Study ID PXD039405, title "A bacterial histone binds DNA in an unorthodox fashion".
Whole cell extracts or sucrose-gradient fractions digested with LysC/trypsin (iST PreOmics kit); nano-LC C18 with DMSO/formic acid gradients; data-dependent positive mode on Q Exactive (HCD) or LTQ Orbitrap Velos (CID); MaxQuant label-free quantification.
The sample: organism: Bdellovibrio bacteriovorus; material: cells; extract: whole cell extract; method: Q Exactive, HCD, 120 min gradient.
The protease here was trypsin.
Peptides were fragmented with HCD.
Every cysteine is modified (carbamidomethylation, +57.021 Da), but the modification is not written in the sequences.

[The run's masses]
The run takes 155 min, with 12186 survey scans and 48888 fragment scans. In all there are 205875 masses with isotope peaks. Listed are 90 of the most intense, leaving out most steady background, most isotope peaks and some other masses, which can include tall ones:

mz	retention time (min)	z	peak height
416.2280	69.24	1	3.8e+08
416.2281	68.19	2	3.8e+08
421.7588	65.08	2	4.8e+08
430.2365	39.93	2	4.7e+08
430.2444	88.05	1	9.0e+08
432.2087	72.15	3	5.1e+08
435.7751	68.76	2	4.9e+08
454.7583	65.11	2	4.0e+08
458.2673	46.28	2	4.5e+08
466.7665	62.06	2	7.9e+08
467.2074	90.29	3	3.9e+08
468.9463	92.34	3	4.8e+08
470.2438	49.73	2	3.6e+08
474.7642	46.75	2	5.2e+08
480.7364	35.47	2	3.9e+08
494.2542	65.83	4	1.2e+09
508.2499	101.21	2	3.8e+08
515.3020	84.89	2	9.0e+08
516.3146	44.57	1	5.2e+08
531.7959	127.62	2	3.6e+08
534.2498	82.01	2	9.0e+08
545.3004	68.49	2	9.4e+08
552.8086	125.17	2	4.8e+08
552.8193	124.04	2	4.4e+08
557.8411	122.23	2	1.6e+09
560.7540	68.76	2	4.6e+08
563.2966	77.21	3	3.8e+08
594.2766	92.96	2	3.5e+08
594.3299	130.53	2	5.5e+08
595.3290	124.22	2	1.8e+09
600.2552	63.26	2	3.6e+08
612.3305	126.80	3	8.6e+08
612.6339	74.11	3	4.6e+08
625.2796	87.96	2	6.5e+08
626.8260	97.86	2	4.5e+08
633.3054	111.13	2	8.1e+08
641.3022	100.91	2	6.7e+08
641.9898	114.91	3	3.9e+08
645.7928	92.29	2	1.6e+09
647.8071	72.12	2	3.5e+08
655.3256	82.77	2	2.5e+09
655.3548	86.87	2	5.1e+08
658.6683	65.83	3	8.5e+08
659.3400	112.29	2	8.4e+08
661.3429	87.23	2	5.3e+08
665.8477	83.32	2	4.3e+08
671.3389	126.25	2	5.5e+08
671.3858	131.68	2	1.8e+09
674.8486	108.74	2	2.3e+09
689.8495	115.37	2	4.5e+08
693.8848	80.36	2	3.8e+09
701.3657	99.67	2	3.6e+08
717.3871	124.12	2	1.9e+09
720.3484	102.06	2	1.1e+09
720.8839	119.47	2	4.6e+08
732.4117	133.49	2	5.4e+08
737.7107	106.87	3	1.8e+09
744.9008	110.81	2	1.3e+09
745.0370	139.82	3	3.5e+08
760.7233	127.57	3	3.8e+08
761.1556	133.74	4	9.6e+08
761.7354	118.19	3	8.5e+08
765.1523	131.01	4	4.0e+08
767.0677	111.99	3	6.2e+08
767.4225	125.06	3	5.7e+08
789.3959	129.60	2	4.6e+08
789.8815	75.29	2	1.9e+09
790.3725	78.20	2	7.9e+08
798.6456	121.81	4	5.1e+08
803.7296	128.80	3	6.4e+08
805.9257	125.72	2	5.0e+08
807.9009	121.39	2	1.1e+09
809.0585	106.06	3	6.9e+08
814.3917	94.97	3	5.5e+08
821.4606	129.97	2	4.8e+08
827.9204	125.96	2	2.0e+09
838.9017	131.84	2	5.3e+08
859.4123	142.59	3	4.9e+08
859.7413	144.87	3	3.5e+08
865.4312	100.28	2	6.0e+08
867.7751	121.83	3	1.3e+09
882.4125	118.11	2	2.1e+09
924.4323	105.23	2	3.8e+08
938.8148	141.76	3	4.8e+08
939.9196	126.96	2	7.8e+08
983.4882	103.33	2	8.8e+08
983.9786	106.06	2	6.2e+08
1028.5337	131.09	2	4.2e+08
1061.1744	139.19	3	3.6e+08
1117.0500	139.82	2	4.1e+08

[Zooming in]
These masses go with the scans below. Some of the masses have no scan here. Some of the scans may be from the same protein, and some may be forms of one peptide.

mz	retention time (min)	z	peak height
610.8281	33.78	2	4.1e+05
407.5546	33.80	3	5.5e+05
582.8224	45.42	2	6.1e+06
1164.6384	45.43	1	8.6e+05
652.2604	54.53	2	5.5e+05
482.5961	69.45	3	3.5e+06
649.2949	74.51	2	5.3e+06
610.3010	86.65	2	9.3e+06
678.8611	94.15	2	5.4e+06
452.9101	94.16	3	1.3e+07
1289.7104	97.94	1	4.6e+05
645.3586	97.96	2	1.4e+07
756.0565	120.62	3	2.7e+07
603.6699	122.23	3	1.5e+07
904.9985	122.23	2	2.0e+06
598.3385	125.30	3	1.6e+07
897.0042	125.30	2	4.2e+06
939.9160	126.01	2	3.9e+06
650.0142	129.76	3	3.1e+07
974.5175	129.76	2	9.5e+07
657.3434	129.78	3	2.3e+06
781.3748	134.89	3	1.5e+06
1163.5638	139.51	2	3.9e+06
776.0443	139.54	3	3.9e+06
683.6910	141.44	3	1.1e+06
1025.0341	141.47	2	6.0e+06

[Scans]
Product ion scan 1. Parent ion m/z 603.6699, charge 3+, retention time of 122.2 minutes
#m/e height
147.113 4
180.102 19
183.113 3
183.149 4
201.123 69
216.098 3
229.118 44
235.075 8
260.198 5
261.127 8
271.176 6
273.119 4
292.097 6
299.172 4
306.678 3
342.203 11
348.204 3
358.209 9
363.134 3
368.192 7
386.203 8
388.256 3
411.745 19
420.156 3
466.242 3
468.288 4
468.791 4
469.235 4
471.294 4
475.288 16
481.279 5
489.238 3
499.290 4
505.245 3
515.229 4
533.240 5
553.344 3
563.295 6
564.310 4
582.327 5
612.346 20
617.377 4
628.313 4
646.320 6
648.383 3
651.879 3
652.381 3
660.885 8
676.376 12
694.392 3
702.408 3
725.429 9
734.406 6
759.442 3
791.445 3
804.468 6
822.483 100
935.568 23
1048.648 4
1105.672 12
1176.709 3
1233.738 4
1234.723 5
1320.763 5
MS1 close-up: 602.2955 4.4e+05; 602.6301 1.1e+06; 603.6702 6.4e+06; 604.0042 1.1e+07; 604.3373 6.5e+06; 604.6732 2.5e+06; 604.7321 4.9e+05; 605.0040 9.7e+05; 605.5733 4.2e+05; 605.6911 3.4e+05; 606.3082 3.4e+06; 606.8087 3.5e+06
Labelled peaks:
- 147.113: y1+
- 260.198: y2+
- 388.256: y3+
- 475.288: y4+
- 612.346: y5+
- 306.678: y5++
- 725.429: y6+
- 822.483: y7+
- 411.745: y7++
- 935.568: y8+
- 468.288: y8++
- 1048.648: y9+
- 1105.672: y10+
- 553.344: y10++
- 1176.709: y11+
- 1233.738: y12+
- 1320.763: y13+
- 660.885: y13++
- 734.406: y14++
- 229.118: b2+
- 342.203: b3+
- 489.238: b4+
- 804.468: y7-H2O+
- 651.879: y13-H2O++
- 702.408: y14-CH4SO++
- 201.123: a2+
- 216.098: int(SQ)
- 235.075: int(M(ox)S)
- 261.127: int(LM(ox))
- 273.119: int(SGAG)
- 292.097: int(M(ox)SG)
- 299.172: int(GAGL)
- 348.204: int(PLH)
- 363.134: int(M(ox)SGA)
- 466.242: int(LHSQ)
- 563.295: int(PLHSQ)
- 676.376: int(PLHSQL)
- 468.791: y8++ isotope
- 652.381: y13-H2O++ isotope
Ranking:
#1 DLLM(ox)SGAGLLPLHSQLK, secure

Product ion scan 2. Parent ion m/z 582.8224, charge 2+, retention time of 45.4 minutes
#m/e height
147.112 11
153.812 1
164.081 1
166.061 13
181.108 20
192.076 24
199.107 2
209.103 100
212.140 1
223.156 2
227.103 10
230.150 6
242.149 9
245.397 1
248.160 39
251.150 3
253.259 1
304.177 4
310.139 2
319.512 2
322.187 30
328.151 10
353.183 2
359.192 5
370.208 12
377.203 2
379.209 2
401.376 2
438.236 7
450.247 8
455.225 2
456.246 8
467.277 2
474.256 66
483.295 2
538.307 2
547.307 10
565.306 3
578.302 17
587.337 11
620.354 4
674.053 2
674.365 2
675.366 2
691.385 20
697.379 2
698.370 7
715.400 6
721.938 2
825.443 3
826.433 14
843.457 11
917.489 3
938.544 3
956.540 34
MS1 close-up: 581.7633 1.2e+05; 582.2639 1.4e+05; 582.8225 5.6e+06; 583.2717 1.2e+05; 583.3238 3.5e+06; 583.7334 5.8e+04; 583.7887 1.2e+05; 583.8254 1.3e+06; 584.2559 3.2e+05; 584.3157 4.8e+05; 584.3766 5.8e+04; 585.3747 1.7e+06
Labelled peaks:
- 147.112: y1+
- 248.160: y2+
- 377.203: y3+
- 474.256: y4+
- 587.337: y5+
- 715.400: y6+
- 843.457: y7+
- 956.540: y8+
- 547.307: y9++
- 209.103: b2+
- 322.187: b3+
- 450.247: b4+
- 578.302: b5+
- 691.385: b6+
- 917.489: b8+
- 230.150: y2-H2O+
- 359.192: y3-H2O+
- 456.246: y4-H2O+
- 697.379: y6-H2O+
- 698.370: y6-NH3+
- 825.443: y7-H2O+
- 826.433: y7-NH3+
- 938.544: y8-H2O+
- 538.307: y9-H2O++
- 304.177: b3-H2O+
- 674.365: b6-NH3+
- 181.108: a2+
- 199.107: int(PE-CO)
- 223.156: int(HL-CO)
- 227.103: int(PE)
- 242.149: int(LQ)
- 251.150: int(HL)
- 310.139: int(PET-H2O)
- 328.151: int(PET)
- 370.208: int(LQQ)
- 379.209: int(HLQ)
- 483.295: int(LQQL)
Ranking:
#1 AHLQQLPETK, secure

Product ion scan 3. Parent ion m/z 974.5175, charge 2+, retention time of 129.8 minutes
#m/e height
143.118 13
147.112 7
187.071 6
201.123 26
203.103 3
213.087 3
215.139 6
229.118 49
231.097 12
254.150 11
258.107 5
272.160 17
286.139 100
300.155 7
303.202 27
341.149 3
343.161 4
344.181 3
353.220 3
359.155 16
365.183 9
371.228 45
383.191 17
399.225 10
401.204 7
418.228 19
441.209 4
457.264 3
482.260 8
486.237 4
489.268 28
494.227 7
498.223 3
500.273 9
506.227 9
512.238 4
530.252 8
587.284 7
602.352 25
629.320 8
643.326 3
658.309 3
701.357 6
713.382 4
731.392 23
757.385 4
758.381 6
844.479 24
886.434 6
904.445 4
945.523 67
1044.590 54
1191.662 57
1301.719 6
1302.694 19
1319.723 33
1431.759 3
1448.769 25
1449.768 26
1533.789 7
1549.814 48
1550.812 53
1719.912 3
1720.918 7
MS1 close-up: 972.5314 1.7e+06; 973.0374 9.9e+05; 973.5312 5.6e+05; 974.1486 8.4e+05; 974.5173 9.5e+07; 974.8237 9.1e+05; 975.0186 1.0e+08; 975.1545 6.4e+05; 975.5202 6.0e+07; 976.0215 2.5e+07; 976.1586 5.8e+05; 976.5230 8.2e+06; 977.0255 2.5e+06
Labelled peaks:
- 147.112: y1+
- 303.202: y3+
- 418.228: y4+
- 489.268: y5+
- 602.352: y6+
- 731.392: y7+
- 844.479: y8+
- 945.523: y9+
- 1044.590: y10+
- 1191.662: y11+
- 1319.723: y12+
- 1448.769: y13+
- 1549.814: y14+
- 1719.912: y16+
- 229.118: b2+
- 286.139: b3+
- 399.225: b4+
- 500.273: b5+
- 629.320: b6+
- 757.385: b7+
- 904.445: b8+
- 401.204: y4-NH3+
- 713.382: y7-H2O+
- 1301.719: y12-H2O+
- 1302.694: y12-NH3+
- 1431.759: y13-NH3+
- 482.260: b5-H2O+
- 886.434: b8-H2O+
- 201.123: a2+
- 371.228: a4+
- 187.071: int(EG)
- 203.103: int(TE-CO)
- 213.087: int(TE-H2O)
- 215.139: int(IT)
- 231.097: int(TE)
- 254.150: int(GIT-H2O)
- 258.107: int(EQ)
- 272.160: int(GIT)
- 300.155: int(EGI)
- 341.149: int(TEQ-H2O)
- 343.161: int(ADGV)
- 344.181: int(ITE)
- 359.155: int(TEQ)
- 457.264: int(TLEI)
- 506.227: int(TEQF)
- 1449.768: y13+ isotope
- 1550.812: y14+ isotope
- 1720.918: y16+ isotope
Ranking:
#1 VEGITEQFVTLEIADGVK, secure

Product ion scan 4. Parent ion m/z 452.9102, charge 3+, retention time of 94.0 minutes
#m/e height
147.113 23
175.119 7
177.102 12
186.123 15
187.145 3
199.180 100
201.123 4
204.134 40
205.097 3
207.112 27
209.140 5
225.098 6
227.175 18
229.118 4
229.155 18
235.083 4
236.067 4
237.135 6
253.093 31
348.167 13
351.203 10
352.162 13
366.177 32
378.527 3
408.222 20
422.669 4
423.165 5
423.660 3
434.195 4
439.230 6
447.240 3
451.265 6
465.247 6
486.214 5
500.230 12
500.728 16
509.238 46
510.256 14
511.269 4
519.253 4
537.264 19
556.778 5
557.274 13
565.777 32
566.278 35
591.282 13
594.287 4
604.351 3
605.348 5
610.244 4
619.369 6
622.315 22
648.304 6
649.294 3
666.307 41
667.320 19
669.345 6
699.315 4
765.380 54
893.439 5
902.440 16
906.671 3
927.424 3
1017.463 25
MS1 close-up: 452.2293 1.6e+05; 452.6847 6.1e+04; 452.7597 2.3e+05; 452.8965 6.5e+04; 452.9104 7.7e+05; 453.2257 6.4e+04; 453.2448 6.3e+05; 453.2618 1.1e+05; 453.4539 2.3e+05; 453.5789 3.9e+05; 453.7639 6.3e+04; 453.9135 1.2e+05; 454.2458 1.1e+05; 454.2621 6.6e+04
Labelled peaks:
- 147.113: y1+
- 204.134: y2+
- 351.203: y3+
- 408.222: y4+
- 537.264: y5+
- 666.307: y6+
- 765.380: y7+
- 902.440: y8+
- 1017.463: y9+
- 509.238: y9++
- 565.777: y10++
- 622.315: y11++
- 227.175: b2+
- 186.123: y2-H2O+
- 519.253: y5-H2O+
- 648.304: y6-H2O+
- 649.294: y6-NH3+
- 500.230: y9-H2O++
- 500.728: y9-NH3++
- 556.778: y10-H2O++
- 557.274: y10-NH3++
- 199.180: a2+
- 447.240: precursor-NH3+++
- 177.102: int(GF-CO)
- 201.123: int(ID-CO)
- 205.097: int(GF)
- 209.140: int(HV-CO)
- 225.098: int(DH-CO)
- 229.118: int(ID)
- 237.135: int(HV)
- 253.093: int(DH)
- 352.162: int(DHV)
- 366.177: int(IDH)
- 465.247: int(IDHV)
- 566.278: y10++ isotope
Ranking:
#1 LLIDHVEEGFGK, secure

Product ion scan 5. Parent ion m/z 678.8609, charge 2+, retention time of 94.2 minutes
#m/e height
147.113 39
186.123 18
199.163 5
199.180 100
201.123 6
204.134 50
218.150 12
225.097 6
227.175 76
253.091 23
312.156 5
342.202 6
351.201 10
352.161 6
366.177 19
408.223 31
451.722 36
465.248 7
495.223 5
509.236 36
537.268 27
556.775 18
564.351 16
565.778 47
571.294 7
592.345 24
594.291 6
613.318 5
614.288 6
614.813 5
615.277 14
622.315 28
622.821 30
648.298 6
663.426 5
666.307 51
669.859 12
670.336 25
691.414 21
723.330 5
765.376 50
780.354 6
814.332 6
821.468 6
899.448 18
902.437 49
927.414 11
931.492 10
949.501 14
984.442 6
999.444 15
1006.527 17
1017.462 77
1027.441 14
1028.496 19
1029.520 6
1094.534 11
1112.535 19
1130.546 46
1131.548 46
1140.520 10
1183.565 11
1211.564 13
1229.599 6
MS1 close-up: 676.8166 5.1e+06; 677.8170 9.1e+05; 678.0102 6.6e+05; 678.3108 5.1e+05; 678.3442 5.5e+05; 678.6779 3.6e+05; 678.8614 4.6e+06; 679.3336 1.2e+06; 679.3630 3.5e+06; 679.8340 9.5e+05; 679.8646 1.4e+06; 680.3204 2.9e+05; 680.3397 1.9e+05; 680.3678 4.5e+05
Same neutral mass as scan 4, at another charge and at about the same time. The peaks in common include scan 4's y5+, y6+, y7+, y8+, y9+, y9++, y10++ and y11++.
Labelled peaks:
- 147.113: y1+
- 204.134: y2+
- 351.201: y3+
- 408.223: y4+
- 537.268: y5+
- 666.307: y6+
- 765.376: y7+
- 902.437: y8+
- 451.722: y8++
- 1017.462: y9+
- 509.236: y9++
- 1130.546: y10+
- 565.778: y10++
- 622.315: y11++
- 227.175: b2+
- 592.345: b5+
- 691.414: b6+
- 949.501: b8+
- 1006.527: b9+
- 186.123: y2-H2O+
- 648.298: y6-H2O+
- 999.444: y9-H2O+
- 1112.535: y10-H2O+
- 556.775: y10-H2O++
- 613.318: y11-H2O++
- 931.492: b8-H2O+
- 199.180: a2+
- 564.351: a5+
- 669.859: precursor-H2O++
- 225.097: int(DH-CO)
- 253.091: int(DH)
- 342.202: int(LID)
- 352.161: int(DHV)
- 366.177: int(IDH)
- 465.248: int(IDHV)
- 495.223: int(HVEE)
- 622.821: y11++ isotope
- 1131.548: y10+ isotope
Ranking:
#1 LLIDHVEEGFGK, secure

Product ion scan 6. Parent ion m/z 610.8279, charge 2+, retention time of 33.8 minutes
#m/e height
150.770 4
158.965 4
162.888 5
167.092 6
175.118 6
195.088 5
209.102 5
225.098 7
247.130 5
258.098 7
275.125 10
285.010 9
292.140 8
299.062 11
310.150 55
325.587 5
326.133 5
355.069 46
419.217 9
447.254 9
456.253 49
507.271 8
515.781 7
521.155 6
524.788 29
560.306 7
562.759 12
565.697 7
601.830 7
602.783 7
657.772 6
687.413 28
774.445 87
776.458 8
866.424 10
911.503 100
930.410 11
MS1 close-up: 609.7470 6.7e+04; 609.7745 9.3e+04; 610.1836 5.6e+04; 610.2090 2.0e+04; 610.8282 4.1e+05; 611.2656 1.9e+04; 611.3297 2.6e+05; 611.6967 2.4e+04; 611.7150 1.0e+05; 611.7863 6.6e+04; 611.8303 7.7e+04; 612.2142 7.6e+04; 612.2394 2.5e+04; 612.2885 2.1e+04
Labelled peaks:
- 175.118: y1+
- 687.413: y6+
- 774.445: y7+
- 911.503: y8+
- 456.253: y8++
- 524.788: y9++
- 560.306: y10++
- 310.150: b3+
- 447.254: y8-H2O++
- 515.781: y9-H2O++
- 292.140: b3-H2O+
- 209.102: int(AH)
- 225.098: int(HS)
- 247.130: int(HH-CO)
- 275.125: int(HH)
Ranking:
#1 TAHHSATLQVR, secure

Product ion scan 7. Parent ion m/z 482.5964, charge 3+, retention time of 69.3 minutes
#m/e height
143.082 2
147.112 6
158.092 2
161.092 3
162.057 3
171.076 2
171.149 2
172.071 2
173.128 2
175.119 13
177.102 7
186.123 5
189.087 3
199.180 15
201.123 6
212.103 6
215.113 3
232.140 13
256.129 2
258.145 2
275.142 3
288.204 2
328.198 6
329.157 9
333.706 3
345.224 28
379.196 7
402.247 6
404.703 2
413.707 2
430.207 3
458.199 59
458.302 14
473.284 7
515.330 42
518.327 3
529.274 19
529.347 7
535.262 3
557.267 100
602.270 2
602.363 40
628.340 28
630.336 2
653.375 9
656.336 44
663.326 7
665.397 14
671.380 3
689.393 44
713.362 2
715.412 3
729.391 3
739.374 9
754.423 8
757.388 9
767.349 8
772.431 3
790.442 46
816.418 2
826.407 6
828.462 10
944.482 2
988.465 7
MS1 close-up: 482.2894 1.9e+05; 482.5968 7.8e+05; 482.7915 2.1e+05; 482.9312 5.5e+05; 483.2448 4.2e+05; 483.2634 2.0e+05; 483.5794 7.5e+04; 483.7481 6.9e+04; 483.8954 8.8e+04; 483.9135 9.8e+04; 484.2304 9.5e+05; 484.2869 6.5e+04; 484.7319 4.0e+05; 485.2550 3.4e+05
Labelled peaks:
- 175.119: y1+
- 232.140: y2+
- 345.224: y3+
- 515.330: y5+
- 602.363: y6+
- 689.393: y7+
- 790.442: y8+
- 329.157: b3+
- 458.199: b4+
- 557.267: b5+
- 656.336: b6+
- 757.388: b7+
- 379.196: b7++
- 988.465: b10+
- 158.092: y1-NH3+
- 215.113: y2-NH3+
- 328.198: y3-NH3+
- 671.380: y7-H2O+
- 772.431: y8-H2O+
- 739.374: b7-H2O+
- 826.407: b8-H2O+
- 413.707: b8-H2O++
- 430.207: a4+
- 529.274: a5+
- 628.340: a6+
- 729.391: a7+
- 161.092: int(TS-CO)
- 171.076: int(TS-H2O)
- 173.128: int(VT-CO)
- 189.087: int(TS)
- 201.123: int(VT)
- 258.145: int(SGI)
Ranking:
#1 RGDEVVTSSGILGR, secure

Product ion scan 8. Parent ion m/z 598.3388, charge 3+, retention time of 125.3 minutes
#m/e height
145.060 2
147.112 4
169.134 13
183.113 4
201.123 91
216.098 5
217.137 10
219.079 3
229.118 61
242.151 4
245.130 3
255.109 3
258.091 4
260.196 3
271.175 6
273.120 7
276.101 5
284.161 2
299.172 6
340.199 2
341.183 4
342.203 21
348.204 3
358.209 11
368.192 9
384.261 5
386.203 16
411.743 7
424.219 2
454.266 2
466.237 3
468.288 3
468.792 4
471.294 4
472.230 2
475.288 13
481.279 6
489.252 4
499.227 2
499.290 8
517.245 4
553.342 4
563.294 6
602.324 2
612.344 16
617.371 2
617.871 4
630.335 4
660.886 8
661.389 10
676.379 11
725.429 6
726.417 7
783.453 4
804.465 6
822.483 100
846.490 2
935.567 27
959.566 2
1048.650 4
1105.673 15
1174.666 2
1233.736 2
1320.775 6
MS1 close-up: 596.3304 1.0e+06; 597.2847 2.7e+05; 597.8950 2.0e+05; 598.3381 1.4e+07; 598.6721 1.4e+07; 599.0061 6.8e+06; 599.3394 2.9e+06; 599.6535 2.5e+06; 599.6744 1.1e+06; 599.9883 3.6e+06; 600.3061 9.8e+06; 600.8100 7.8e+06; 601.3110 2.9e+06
Against scan 1, this peptide measures about 15.99 Da lighter. The peaks in common include that scan's y8+, y8++, y9+, y10+, y10++, y12+, y13+ and y13++. Moved by the same mass, divided by the ion's charge: that scan's y14++ to 726.417.
Labelled peaks:
- 147.112: y1+
- 260.196: y2+
- 475.288: y4+
- 612.344: y5+
- 725.429: y6+
- 822.483: y7+
- 411.743: y7++
- 935.567: y8+
- 468.288: y8++
- 1048.650: y9+
- 1105.673: y10+
- 553.342: y10++
- 1233.736: y12+
- 617.371: y12++
- 1320.775: y13+
- 660.886: y13++
- 726.417: y14++
- 229.118: b2+
- 342.203: b3+
- 804.465: y7-H2O+
- 201.123: a2+
- 145.060: int(SG)
- 216.098: int(SQ)
- 217.137: int(LM-CO)
- 219.079: int(MS)
- 242.151: int(QL)
- 245.130: int(LM)
- 258.091: int(MSG-H2O)
- 273.120: int(SGAG)
- 276.101: int(MSG)
- 299.172: int(GAGL)
- 348.204: int(PLH)
- 563.294: int(PLHSQ)
- 676.379: int(PLHSQL)
- 468.792: y8++ isotope
- 661.389: y13++ isotope
Ranking:
#1 DLLMSGAGLLPLHSQLK, secure

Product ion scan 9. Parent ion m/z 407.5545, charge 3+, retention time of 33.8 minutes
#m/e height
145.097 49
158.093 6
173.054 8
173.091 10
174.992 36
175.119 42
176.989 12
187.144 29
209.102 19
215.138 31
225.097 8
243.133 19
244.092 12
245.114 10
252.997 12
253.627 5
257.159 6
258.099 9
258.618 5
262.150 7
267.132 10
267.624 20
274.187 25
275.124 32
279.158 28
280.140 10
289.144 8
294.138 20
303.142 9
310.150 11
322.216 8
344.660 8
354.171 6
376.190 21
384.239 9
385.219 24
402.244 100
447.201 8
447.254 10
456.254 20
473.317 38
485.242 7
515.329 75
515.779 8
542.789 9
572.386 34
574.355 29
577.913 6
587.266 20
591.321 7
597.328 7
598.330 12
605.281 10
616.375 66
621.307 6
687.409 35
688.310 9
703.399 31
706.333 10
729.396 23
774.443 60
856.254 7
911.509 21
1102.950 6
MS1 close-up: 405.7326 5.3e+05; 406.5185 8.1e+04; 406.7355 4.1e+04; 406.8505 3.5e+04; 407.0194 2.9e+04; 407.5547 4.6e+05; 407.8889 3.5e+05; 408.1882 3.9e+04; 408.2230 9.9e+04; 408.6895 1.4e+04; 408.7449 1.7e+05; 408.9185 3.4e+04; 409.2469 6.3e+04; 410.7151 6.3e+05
The same neutral mass as scan 6, in a different charge state and at about the same time. The peaks in common include scan 6's b3+, y1+, y6+, y7+, y8+ and y8++.
Labelled peaks:
- 175.119: y1+
- 274.187: y2+
- 402.244: y3+
- 515.329: y4+
- 616.375: y5+
- 687.409: y6+
- 774.443: y7+
- 911.509: y8+
- 456.254: y8++
- 173.091: b2+
- 310.150: b3+
- 267.624: b5++
- 605.281: b6+
- 303.142: b6++
- 158.093: y1-NH3+
- 257.159: y2-NH3+
- 385.219: y3-NH3+
- 447.254: y8-H2O++
- 515.779: y9-H2O++
- 258.618: b5-H2O++
- 587.266: b6-H2O+
- 294.138: b6-H2O++
- 688.310: b7-H2O+
- 344.660: b7-H2O++
- 145.097: a2+
- 187.144: int(TL-CO)
- 209.102: int(AH)
- 215.138: int(TL)
- 225.097: int(HS)
- 275.124: int(HH)
Ranking:
#1 TAHHSATLQVR, secure

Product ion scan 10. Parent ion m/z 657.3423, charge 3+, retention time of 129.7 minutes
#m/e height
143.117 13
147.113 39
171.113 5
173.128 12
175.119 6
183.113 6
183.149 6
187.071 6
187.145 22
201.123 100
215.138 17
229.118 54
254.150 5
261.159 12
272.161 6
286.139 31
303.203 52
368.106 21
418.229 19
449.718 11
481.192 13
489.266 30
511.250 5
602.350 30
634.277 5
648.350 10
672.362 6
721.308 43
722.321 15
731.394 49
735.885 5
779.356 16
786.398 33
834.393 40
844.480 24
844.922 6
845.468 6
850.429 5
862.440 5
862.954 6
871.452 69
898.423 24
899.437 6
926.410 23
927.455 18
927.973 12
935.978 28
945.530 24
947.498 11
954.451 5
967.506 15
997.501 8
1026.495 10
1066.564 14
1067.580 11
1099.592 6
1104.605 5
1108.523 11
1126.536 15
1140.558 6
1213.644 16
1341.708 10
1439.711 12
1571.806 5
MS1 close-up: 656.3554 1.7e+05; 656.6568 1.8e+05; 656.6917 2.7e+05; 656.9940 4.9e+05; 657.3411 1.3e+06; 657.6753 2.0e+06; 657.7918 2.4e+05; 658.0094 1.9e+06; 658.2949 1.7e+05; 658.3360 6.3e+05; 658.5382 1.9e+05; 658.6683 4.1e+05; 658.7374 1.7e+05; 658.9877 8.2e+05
Labelled peaks: nothing assigned
Ranking: no peptide assigned

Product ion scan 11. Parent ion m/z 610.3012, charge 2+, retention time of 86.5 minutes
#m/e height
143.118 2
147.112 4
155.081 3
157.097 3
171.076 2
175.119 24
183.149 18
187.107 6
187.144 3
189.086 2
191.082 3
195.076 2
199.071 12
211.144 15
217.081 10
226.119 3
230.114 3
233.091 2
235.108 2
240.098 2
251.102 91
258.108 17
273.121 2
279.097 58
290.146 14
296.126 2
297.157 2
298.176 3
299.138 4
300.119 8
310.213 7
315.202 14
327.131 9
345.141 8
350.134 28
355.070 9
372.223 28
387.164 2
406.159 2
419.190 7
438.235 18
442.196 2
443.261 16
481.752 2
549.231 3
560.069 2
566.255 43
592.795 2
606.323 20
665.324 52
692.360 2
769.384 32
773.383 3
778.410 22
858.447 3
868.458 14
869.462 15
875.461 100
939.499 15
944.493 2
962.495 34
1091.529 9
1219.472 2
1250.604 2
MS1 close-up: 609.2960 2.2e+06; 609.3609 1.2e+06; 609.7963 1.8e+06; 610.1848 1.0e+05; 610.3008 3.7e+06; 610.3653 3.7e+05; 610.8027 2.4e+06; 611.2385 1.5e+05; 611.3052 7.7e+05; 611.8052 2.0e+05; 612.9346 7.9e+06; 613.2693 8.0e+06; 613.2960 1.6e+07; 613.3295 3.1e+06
Labelled peaks:
- 175.119: y1+
- 290.146: y2+
- 419.190: y3+
- 566.255: y4+
- 665.324: y5+
- 778.410: y6+
- 875.461: y7+
- 438.235: y7++
- 962.495: y8+
- 481.752: y8++
- 1091.529: y9+
- 258.108: b3+
- 345.141: b4+
- 442.196: b5+
- 273.121: y2-NH3+
- 549.231: y4-NH3+
- 944.493: y8-H2O+
- 240.098: b3-H2O+
- 327.131: b4-H2O+
- 230.114: a3+
- 183.149: int(PI-CO)
- 189.086: int(ES-CO)
- 199.071: int(ES-H2O)
- 211.144: int(PI)
- 217.081: int(ES)
- 298.176: int(SPI)
- 310.213: int(PIV)
Ranking:
#1 GAESPIVFEDR, secure

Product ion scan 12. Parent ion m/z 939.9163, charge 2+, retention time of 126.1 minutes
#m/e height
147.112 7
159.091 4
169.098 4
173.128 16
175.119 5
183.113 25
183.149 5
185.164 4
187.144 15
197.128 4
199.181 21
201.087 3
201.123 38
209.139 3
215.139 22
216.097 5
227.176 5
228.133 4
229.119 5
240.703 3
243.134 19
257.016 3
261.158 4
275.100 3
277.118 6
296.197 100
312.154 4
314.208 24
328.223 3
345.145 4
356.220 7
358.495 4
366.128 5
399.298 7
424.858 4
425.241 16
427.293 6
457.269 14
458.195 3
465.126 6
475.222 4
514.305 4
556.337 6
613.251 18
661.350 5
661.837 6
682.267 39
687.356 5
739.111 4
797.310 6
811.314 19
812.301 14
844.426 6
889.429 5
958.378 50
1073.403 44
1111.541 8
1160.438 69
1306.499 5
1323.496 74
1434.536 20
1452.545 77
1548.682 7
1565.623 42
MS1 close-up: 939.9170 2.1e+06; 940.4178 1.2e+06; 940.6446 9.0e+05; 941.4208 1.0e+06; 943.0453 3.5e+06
Labelled peaks: nothing assigned
Ranking: no reliable match

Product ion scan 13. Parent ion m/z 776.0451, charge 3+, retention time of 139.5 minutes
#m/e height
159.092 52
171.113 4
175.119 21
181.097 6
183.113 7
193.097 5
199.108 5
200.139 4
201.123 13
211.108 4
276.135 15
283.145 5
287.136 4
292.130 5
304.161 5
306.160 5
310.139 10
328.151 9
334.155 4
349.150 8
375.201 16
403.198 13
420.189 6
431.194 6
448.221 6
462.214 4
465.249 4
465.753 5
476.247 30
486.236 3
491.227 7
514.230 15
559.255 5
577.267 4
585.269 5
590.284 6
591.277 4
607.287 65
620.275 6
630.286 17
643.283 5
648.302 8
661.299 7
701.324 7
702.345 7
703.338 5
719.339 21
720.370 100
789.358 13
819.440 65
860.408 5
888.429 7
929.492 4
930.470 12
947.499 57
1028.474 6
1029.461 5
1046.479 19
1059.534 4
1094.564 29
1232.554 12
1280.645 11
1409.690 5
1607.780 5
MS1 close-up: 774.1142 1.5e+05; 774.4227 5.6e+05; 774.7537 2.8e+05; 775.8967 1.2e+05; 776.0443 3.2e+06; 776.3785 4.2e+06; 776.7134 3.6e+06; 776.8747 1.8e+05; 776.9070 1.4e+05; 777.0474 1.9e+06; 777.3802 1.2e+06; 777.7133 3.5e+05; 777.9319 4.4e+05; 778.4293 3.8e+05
Labelled peaks:
- 175.119: y1+
- 304.161: y2+
- 375.201: y3+
- 476.247: y4+
- 607.287: y5+
- 720.370: y6+
- 819.440: y7+
- 947.499: y8+
- 1094.564: y9+
- 1280.645: y10+
- 1409.690: y11+
- 1607.780: y13+
- 577.267: b5+
- 648.302: b6+
- 719.339: b7+
- 1046.479: b10+
- 1232.554: b11+
- 287.136: y2-NH3+
- 703.338: y6-NH3+
- 929.492: y8-H2O+
- 930.470: y8-NH3+
- 465.249: y8-H2O++
- 211.108: b2-H2O+
- 431.194: b4-H2O+
- 559.255: b5-H2O+
- 630.286: b6-H2O+
- 701.324: b7-H2O+
- 1028.474: b10-H2O+
- 1029.461: b10-NH3+
- 201.123: a2+
- 171.113: int(PT-CO)
- 181.097: int(PT-H2O)
- 199.108: int(PT)
- 276.135: int(FQ)
- 292.130: int(YQ)
- 306.160: int(WF-CO)
- 310.139: int(PTE-H2O)
- 328.151: int(PTE)
- 334.155: int(WF)
- 349.150: int(GYQ)
- 420.189: int(GYQA)
- 448.221: int(VGYQ)
- 462.214: int(WFQ)
- 514.230: int(PTEW)
- 661.299: int(PTEWF)
- 789.358: int(PTEWFQ)
- 159.092: Imm-W
- 465.753: y8-H2O++ isotope
Ranking:
#1 EVGYQAAPTEWFQVLMTAER, secure

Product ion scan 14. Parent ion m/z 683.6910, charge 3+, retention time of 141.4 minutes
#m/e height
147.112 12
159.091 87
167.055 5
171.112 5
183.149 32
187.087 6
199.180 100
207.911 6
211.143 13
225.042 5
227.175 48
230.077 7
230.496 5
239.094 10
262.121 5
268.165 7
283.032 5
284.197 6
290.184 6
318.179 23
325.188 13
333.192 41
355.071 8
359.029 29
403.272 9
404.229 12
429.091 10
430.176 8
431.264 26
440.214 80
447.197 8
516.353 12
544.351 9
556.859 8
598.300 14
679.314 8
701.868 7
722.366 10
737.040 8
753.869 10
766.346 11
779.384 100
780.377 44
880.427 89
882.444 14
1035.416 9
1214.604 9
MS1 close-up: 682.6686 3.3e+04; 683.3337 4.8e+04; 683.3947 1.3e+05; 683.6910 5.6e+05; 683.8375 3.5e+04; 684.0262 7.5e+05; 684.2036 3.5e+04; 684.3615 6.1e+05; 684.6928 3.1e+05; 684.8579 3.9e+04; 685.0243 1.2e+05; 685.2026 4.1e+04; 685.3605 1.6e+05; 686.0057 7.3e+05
Labelled peaks:
- 147.112: y1+
- 333.192: y2+
- 404.229: y3+
- 722.366: y6+
- 779.384: y7+
- 880.427: y8+
- 227.175: b2+
- 544.351: b5+
- 199.180: a2+
- 516.353: a5+
- 171.112: int(LG)
- 183.149: int(PL-CO)
- 211.143: int(PL)
- 230.077: int(ND)
- 262.121: int(FN)
- 284.197: int(ILG)
- 318.179: int(LGF)
- 325.188: int(PLN)
- 431.264: int(ILGF)
- 440.214: int(PLND)
- 159.091: Imm-W
Ranking:
#1 LILGFPLNDWTGGFNAWK, probable

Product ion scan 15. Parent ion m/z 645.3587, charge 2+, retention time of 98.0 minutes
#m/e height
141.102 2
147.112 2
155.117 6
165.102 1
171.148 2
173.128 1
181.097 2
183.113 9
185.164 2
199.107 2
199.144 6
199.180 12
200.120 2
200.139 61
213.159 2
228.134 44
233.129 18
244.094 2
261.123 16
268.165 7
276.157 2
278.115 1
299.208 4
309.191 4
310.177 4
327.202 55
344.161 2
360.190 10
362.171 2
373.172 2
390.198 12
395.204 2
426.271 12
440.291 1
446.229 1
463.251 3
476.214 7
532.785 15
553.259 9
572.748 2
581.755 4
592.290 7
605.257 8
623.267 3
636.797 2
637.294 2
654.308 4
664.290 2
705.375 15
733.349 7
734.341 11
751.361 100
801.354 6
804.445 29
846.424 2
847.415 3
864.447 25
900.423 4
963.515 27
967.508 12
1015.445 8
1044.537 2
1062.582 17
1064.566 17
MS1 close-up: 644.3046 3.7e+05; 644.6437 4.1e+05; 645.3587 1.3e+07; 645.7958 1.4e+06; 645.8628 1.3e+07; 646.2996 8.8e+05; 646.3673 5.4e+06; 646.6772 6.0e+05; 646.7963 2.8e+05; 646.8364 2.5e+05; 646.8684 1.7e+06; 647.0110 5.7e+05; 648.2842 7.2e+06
Labelled peaks:
- 147.112: y1+
- 276.157: y2+
- 390.198: y3+
- 553.259: y4+
- 654.308: y5+
- 751.361: y6+
- 864.447: y7+
- 963.515: y8+
- 1062.582: y9+
- 228.134: b2+
- 327.202: b3+
- 426.271: b4+
- 373.172: y3-NH3+
- 733.349: y6-H2O+
- 734.341: y6-NH3+
- 847.415: y7-NH3+
- 309.191: b3-H2O+
- 310.177: b3-NH3+
- 200.139: a2+
- 299.208: a3+
- 171.148: int(VV-CO)
- 181.097: int(PT-H2O)
- 185.164: int(LV-CO)
- 199.107: int(PT)
- 199.144: int(VV)
- 213.159: int(LV)
- 244.094: int(NE)
- 278.115: int(YN)
- 344.161: int(PTY-H2O)
- 362.171: int(PTY)
- 476.214: int(PTYN)
- 605.257: int(PTYNE)
Ranking:
#1 NLVVIPTYNEK, secure
Further peaks fit a co-eluting peptide: FQDVGSFDYGR, 2+, precursor 645.79. Ions: y3+ 395.204, y7+ 801.354, y8+ 900.423, y9+ 1015.445

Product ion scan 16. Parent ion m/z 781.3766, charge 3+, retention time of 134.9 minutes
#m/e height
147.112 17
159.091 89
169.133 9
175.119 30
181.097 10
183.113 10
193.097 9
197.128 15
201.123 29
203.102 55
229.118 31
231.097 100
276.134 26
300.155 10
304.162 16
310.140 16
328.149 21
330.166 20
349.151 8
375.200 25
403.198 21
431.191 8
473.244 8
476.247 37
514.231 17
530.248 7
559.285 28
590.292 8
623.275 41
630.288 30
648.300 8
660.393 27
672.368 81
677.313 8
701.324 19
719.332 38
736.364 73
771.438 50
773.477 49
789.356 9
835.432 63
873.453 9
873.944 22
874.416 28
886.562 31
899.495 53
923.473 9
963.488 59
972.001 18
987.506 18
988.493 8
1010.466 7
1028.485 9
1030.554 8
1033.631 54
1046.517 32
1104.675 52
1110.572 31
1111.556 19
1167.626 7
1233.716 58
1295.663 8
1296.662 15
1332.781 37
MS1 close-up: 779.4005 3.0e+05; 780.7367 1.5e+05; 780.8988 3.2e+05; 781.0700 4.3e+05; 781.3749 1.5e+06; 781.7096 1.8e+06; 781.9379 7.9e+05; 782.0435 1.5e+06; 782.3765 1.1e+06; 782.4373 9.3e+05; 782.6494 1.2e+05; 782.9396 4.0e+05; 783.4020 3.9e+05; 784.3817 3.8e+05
Compared with scan 13, this peptide measures about 15.99 Da heavier. Shared peaks include that scan's b6+, b7+, y1+, y2+, y3+ and y4+. Moved by the same mass: that scan's y5+ to 623.275, y6+ to 736.364, y7+ to 835.432, y8+ to 963.488, y9+ to 1110.572.
Labelled peaks:
- 175.119: y1+
- 304.162: y2+
- 375.200: y3+
- 476.247: y4+
- 623.275: y5+
- 736.364: y6+
- 835.432: y7+
- 963.488: y8+
- 1110.572: y9+
- 229.118: b2+
- 648.300: b6+
- 719.332: b7+
- 559.285: y5-CH4SO+
- 672.368: y6-CH4SO+
- 771.438: y7-CH4SO+
- 899.495: y8-CH4SO+
- 473.244: y8-H2O++
- 874.416: y15-H2O++
- 431.191: b4-H2O+
- 630.288: b6-H2O+
- 701.324: b7-H2O+
- 1028.485: b10-H2O+
- 201.123: a2+
- 310.140: int(PTE-H2O)
- 328.149: int(PTE)
- 349.151: int(GYQ)
- 514.231: int(PTEW)
- 789.356: int(PTEWFQ)
- 159.091: Imm-W
Ranking:
#1 EVGYQAAPTEWFQVLM(ox)TAER, secure

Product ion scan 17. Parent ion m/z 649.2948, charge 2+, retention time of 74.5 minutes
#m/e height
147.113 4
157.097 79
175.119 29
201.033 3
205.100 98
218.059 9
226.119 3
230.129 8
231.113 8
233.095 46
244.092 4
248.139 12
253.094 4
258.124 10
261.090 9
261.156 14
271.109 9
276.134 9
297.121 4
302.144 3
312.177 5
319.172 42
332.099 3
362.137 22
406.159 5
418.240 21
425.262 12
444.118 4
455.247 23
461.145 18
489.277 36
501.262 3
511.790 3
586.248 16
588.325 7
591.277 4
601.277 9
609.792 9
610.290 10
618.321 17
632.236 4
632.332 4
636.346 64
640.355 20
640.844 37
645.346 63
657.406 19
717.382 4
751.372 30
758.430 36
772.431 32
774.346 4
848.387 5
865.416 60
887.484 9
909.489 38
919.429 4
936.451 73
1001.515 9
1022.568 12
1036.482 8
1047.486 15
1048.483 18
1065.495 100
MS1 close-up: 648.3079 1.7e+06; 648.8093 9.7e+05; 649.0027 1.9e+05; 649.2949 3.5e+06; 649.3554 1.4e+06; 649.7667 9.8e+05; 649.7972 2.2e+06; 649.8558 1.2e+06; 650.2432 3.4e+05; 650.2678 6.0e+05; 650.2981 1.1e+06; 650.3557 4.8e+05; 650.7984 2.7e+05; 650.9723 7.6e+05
Labelled peaks:
- 175.119: y1+
- 319.172: y3+
- 418.240: y4+
- 489.277: y5+
- 636.346: y6+
- 751.372: y7+
- 865.416: y8+
- 936.451: y9+
- 1065.495: y10+
- 233.095: b2+
- 362.137: b3+
- 302.144: y3-NH3+
- 848.387: y8-NH3+
- 919.429: y9-NH3+
- 1047.486: y10-H2O+
- 205.100: a2+
- 157.097: int(VG)
- 261.090: int(ME)
- 1048.483: y10-H2O+ isotope
Ranking:
#1 TMEANDFAVGSR, secure

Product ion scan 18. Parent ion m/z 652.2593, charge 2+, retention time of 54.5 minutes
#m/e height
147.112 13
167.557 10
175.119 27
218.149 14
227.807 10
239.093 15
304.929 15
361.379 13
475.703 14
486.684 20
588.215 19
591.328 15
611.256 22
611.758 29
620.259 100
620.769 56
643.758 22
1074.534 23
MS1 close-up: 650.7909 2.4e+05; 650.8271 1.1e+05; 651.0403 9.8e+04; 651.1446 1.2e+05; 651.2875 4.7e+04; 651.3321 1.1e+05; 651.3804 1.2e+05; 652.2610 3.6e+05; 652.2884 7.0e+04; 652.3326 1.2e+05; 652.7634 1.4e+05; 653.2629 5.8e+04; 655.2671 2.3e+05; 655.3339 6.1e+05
Labelled peaks: nothing assigned
Ranking: unidentified

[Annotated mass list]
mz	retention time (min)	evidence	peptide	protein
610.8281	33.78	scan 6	TAHHSATLQVR	Uncharacterized protein (Q6MJC8)
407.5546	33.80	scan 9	TAHHSATLQVR	Uncharacterized protein (Q6MJC8)
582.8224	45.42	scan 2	AHLQQLPETK	Uncharacterized protein (Q6MJC8)
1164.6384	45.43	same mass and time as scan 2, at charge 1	AHLQQLPETK	Uncharacterized protein (Q6MJC8)
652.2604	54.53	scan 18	unlabelled	-
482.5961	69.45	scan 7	RGDEVVTSSGILGR	yajC
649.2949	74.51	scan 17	TMEANDFAVGSR	Putative glycosyl transferase (Q6MMR3)
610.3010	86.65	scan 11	GAESPIVFEDR	Putative glycosyl transferase (Q6MMR3)
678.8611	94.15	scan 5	LLIDHVEEGFGK	Uncharacterized protein (Q6MJC8)
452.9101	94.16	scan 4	LLIDHVEEGFGK	Uncharacterized protein (Q6MJC8)
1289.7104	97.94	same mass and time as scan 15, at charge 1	NLVVIPTYNEK	Putative glycosyl transferase (Q6MMR3)
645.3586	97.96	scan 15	NLVVIPTYNEK	Putative glycosyl transferase (Q6MMR3)
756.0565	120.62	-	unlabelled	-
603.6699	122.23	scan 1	DLLM(ox)SGAGLLPLHSQLK	Uncharacterized protein (Q6MJC8)
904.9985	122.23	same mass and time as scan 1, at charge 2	DLLM(ox)SGAGLLPLHSQLK	Uncharacterized protein (Q6MJC8)
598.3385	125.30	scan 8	DLLMSGAGLLPLHSQLK	Uncharacterized protein (Q6MJC8)
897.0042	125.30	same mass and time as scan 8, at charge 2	DLLMSGAGLLPLHSQLK	Uncharacterized protein (Q6MJC8)
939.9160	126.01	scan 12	unlabelled	-
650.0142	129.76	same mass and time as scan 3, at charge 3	VEGITEQFVTLEIADGVK	yajC
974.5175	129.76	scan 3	VEGITEQFVTLEIADGVK	yajC
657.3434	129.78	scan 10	unlabelled	-
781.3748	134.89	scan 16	EVGYQAAPTEWFQVLM(ox)TAER	Uncharacterized protein (Q6MJC8)
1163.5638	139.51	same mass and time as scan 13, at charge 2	EVGYQAAPTEWFQVLMTAER	Uncharacterized protein (Q6MJC8)
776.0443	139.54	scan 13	EVGYQAAPTEWFQVLMTAER	Uncharacterized protein (Q6MJC8)
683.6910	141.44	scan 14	LILGFPLNDWTGGFNAWK	Putative glycosyl transferase (Q6MMR3)
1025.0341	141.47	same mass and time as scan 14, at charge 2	LILGFPLNDWTGGFNAWK	Putative glycosyl transferase (Q6MMR3)

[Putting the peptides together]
- Scans 1, 2, 4, 5, 6, 8, 9, 13 and 16: 5 peptides of Uncharacterized protein (Bd2852, Q6MJC8). These scans cover residues 4-14, 35-54, 92-103 and 107-133 of its 159 residues.
- Scans 3 and 7: 2 peptides of Sec translocon accessory complex subunit YajC (yajC, Q6MKZ1). These scans cover residues 65-96 of its 117 residues.
- Scans 11, 14, 15 and 17: 4 peptides of Putative glycosyl transferase (Bd1561, Q6MMR3). These scans cover residues 3-13, 107-118, 145-162 and 196-206 of its 231 residues.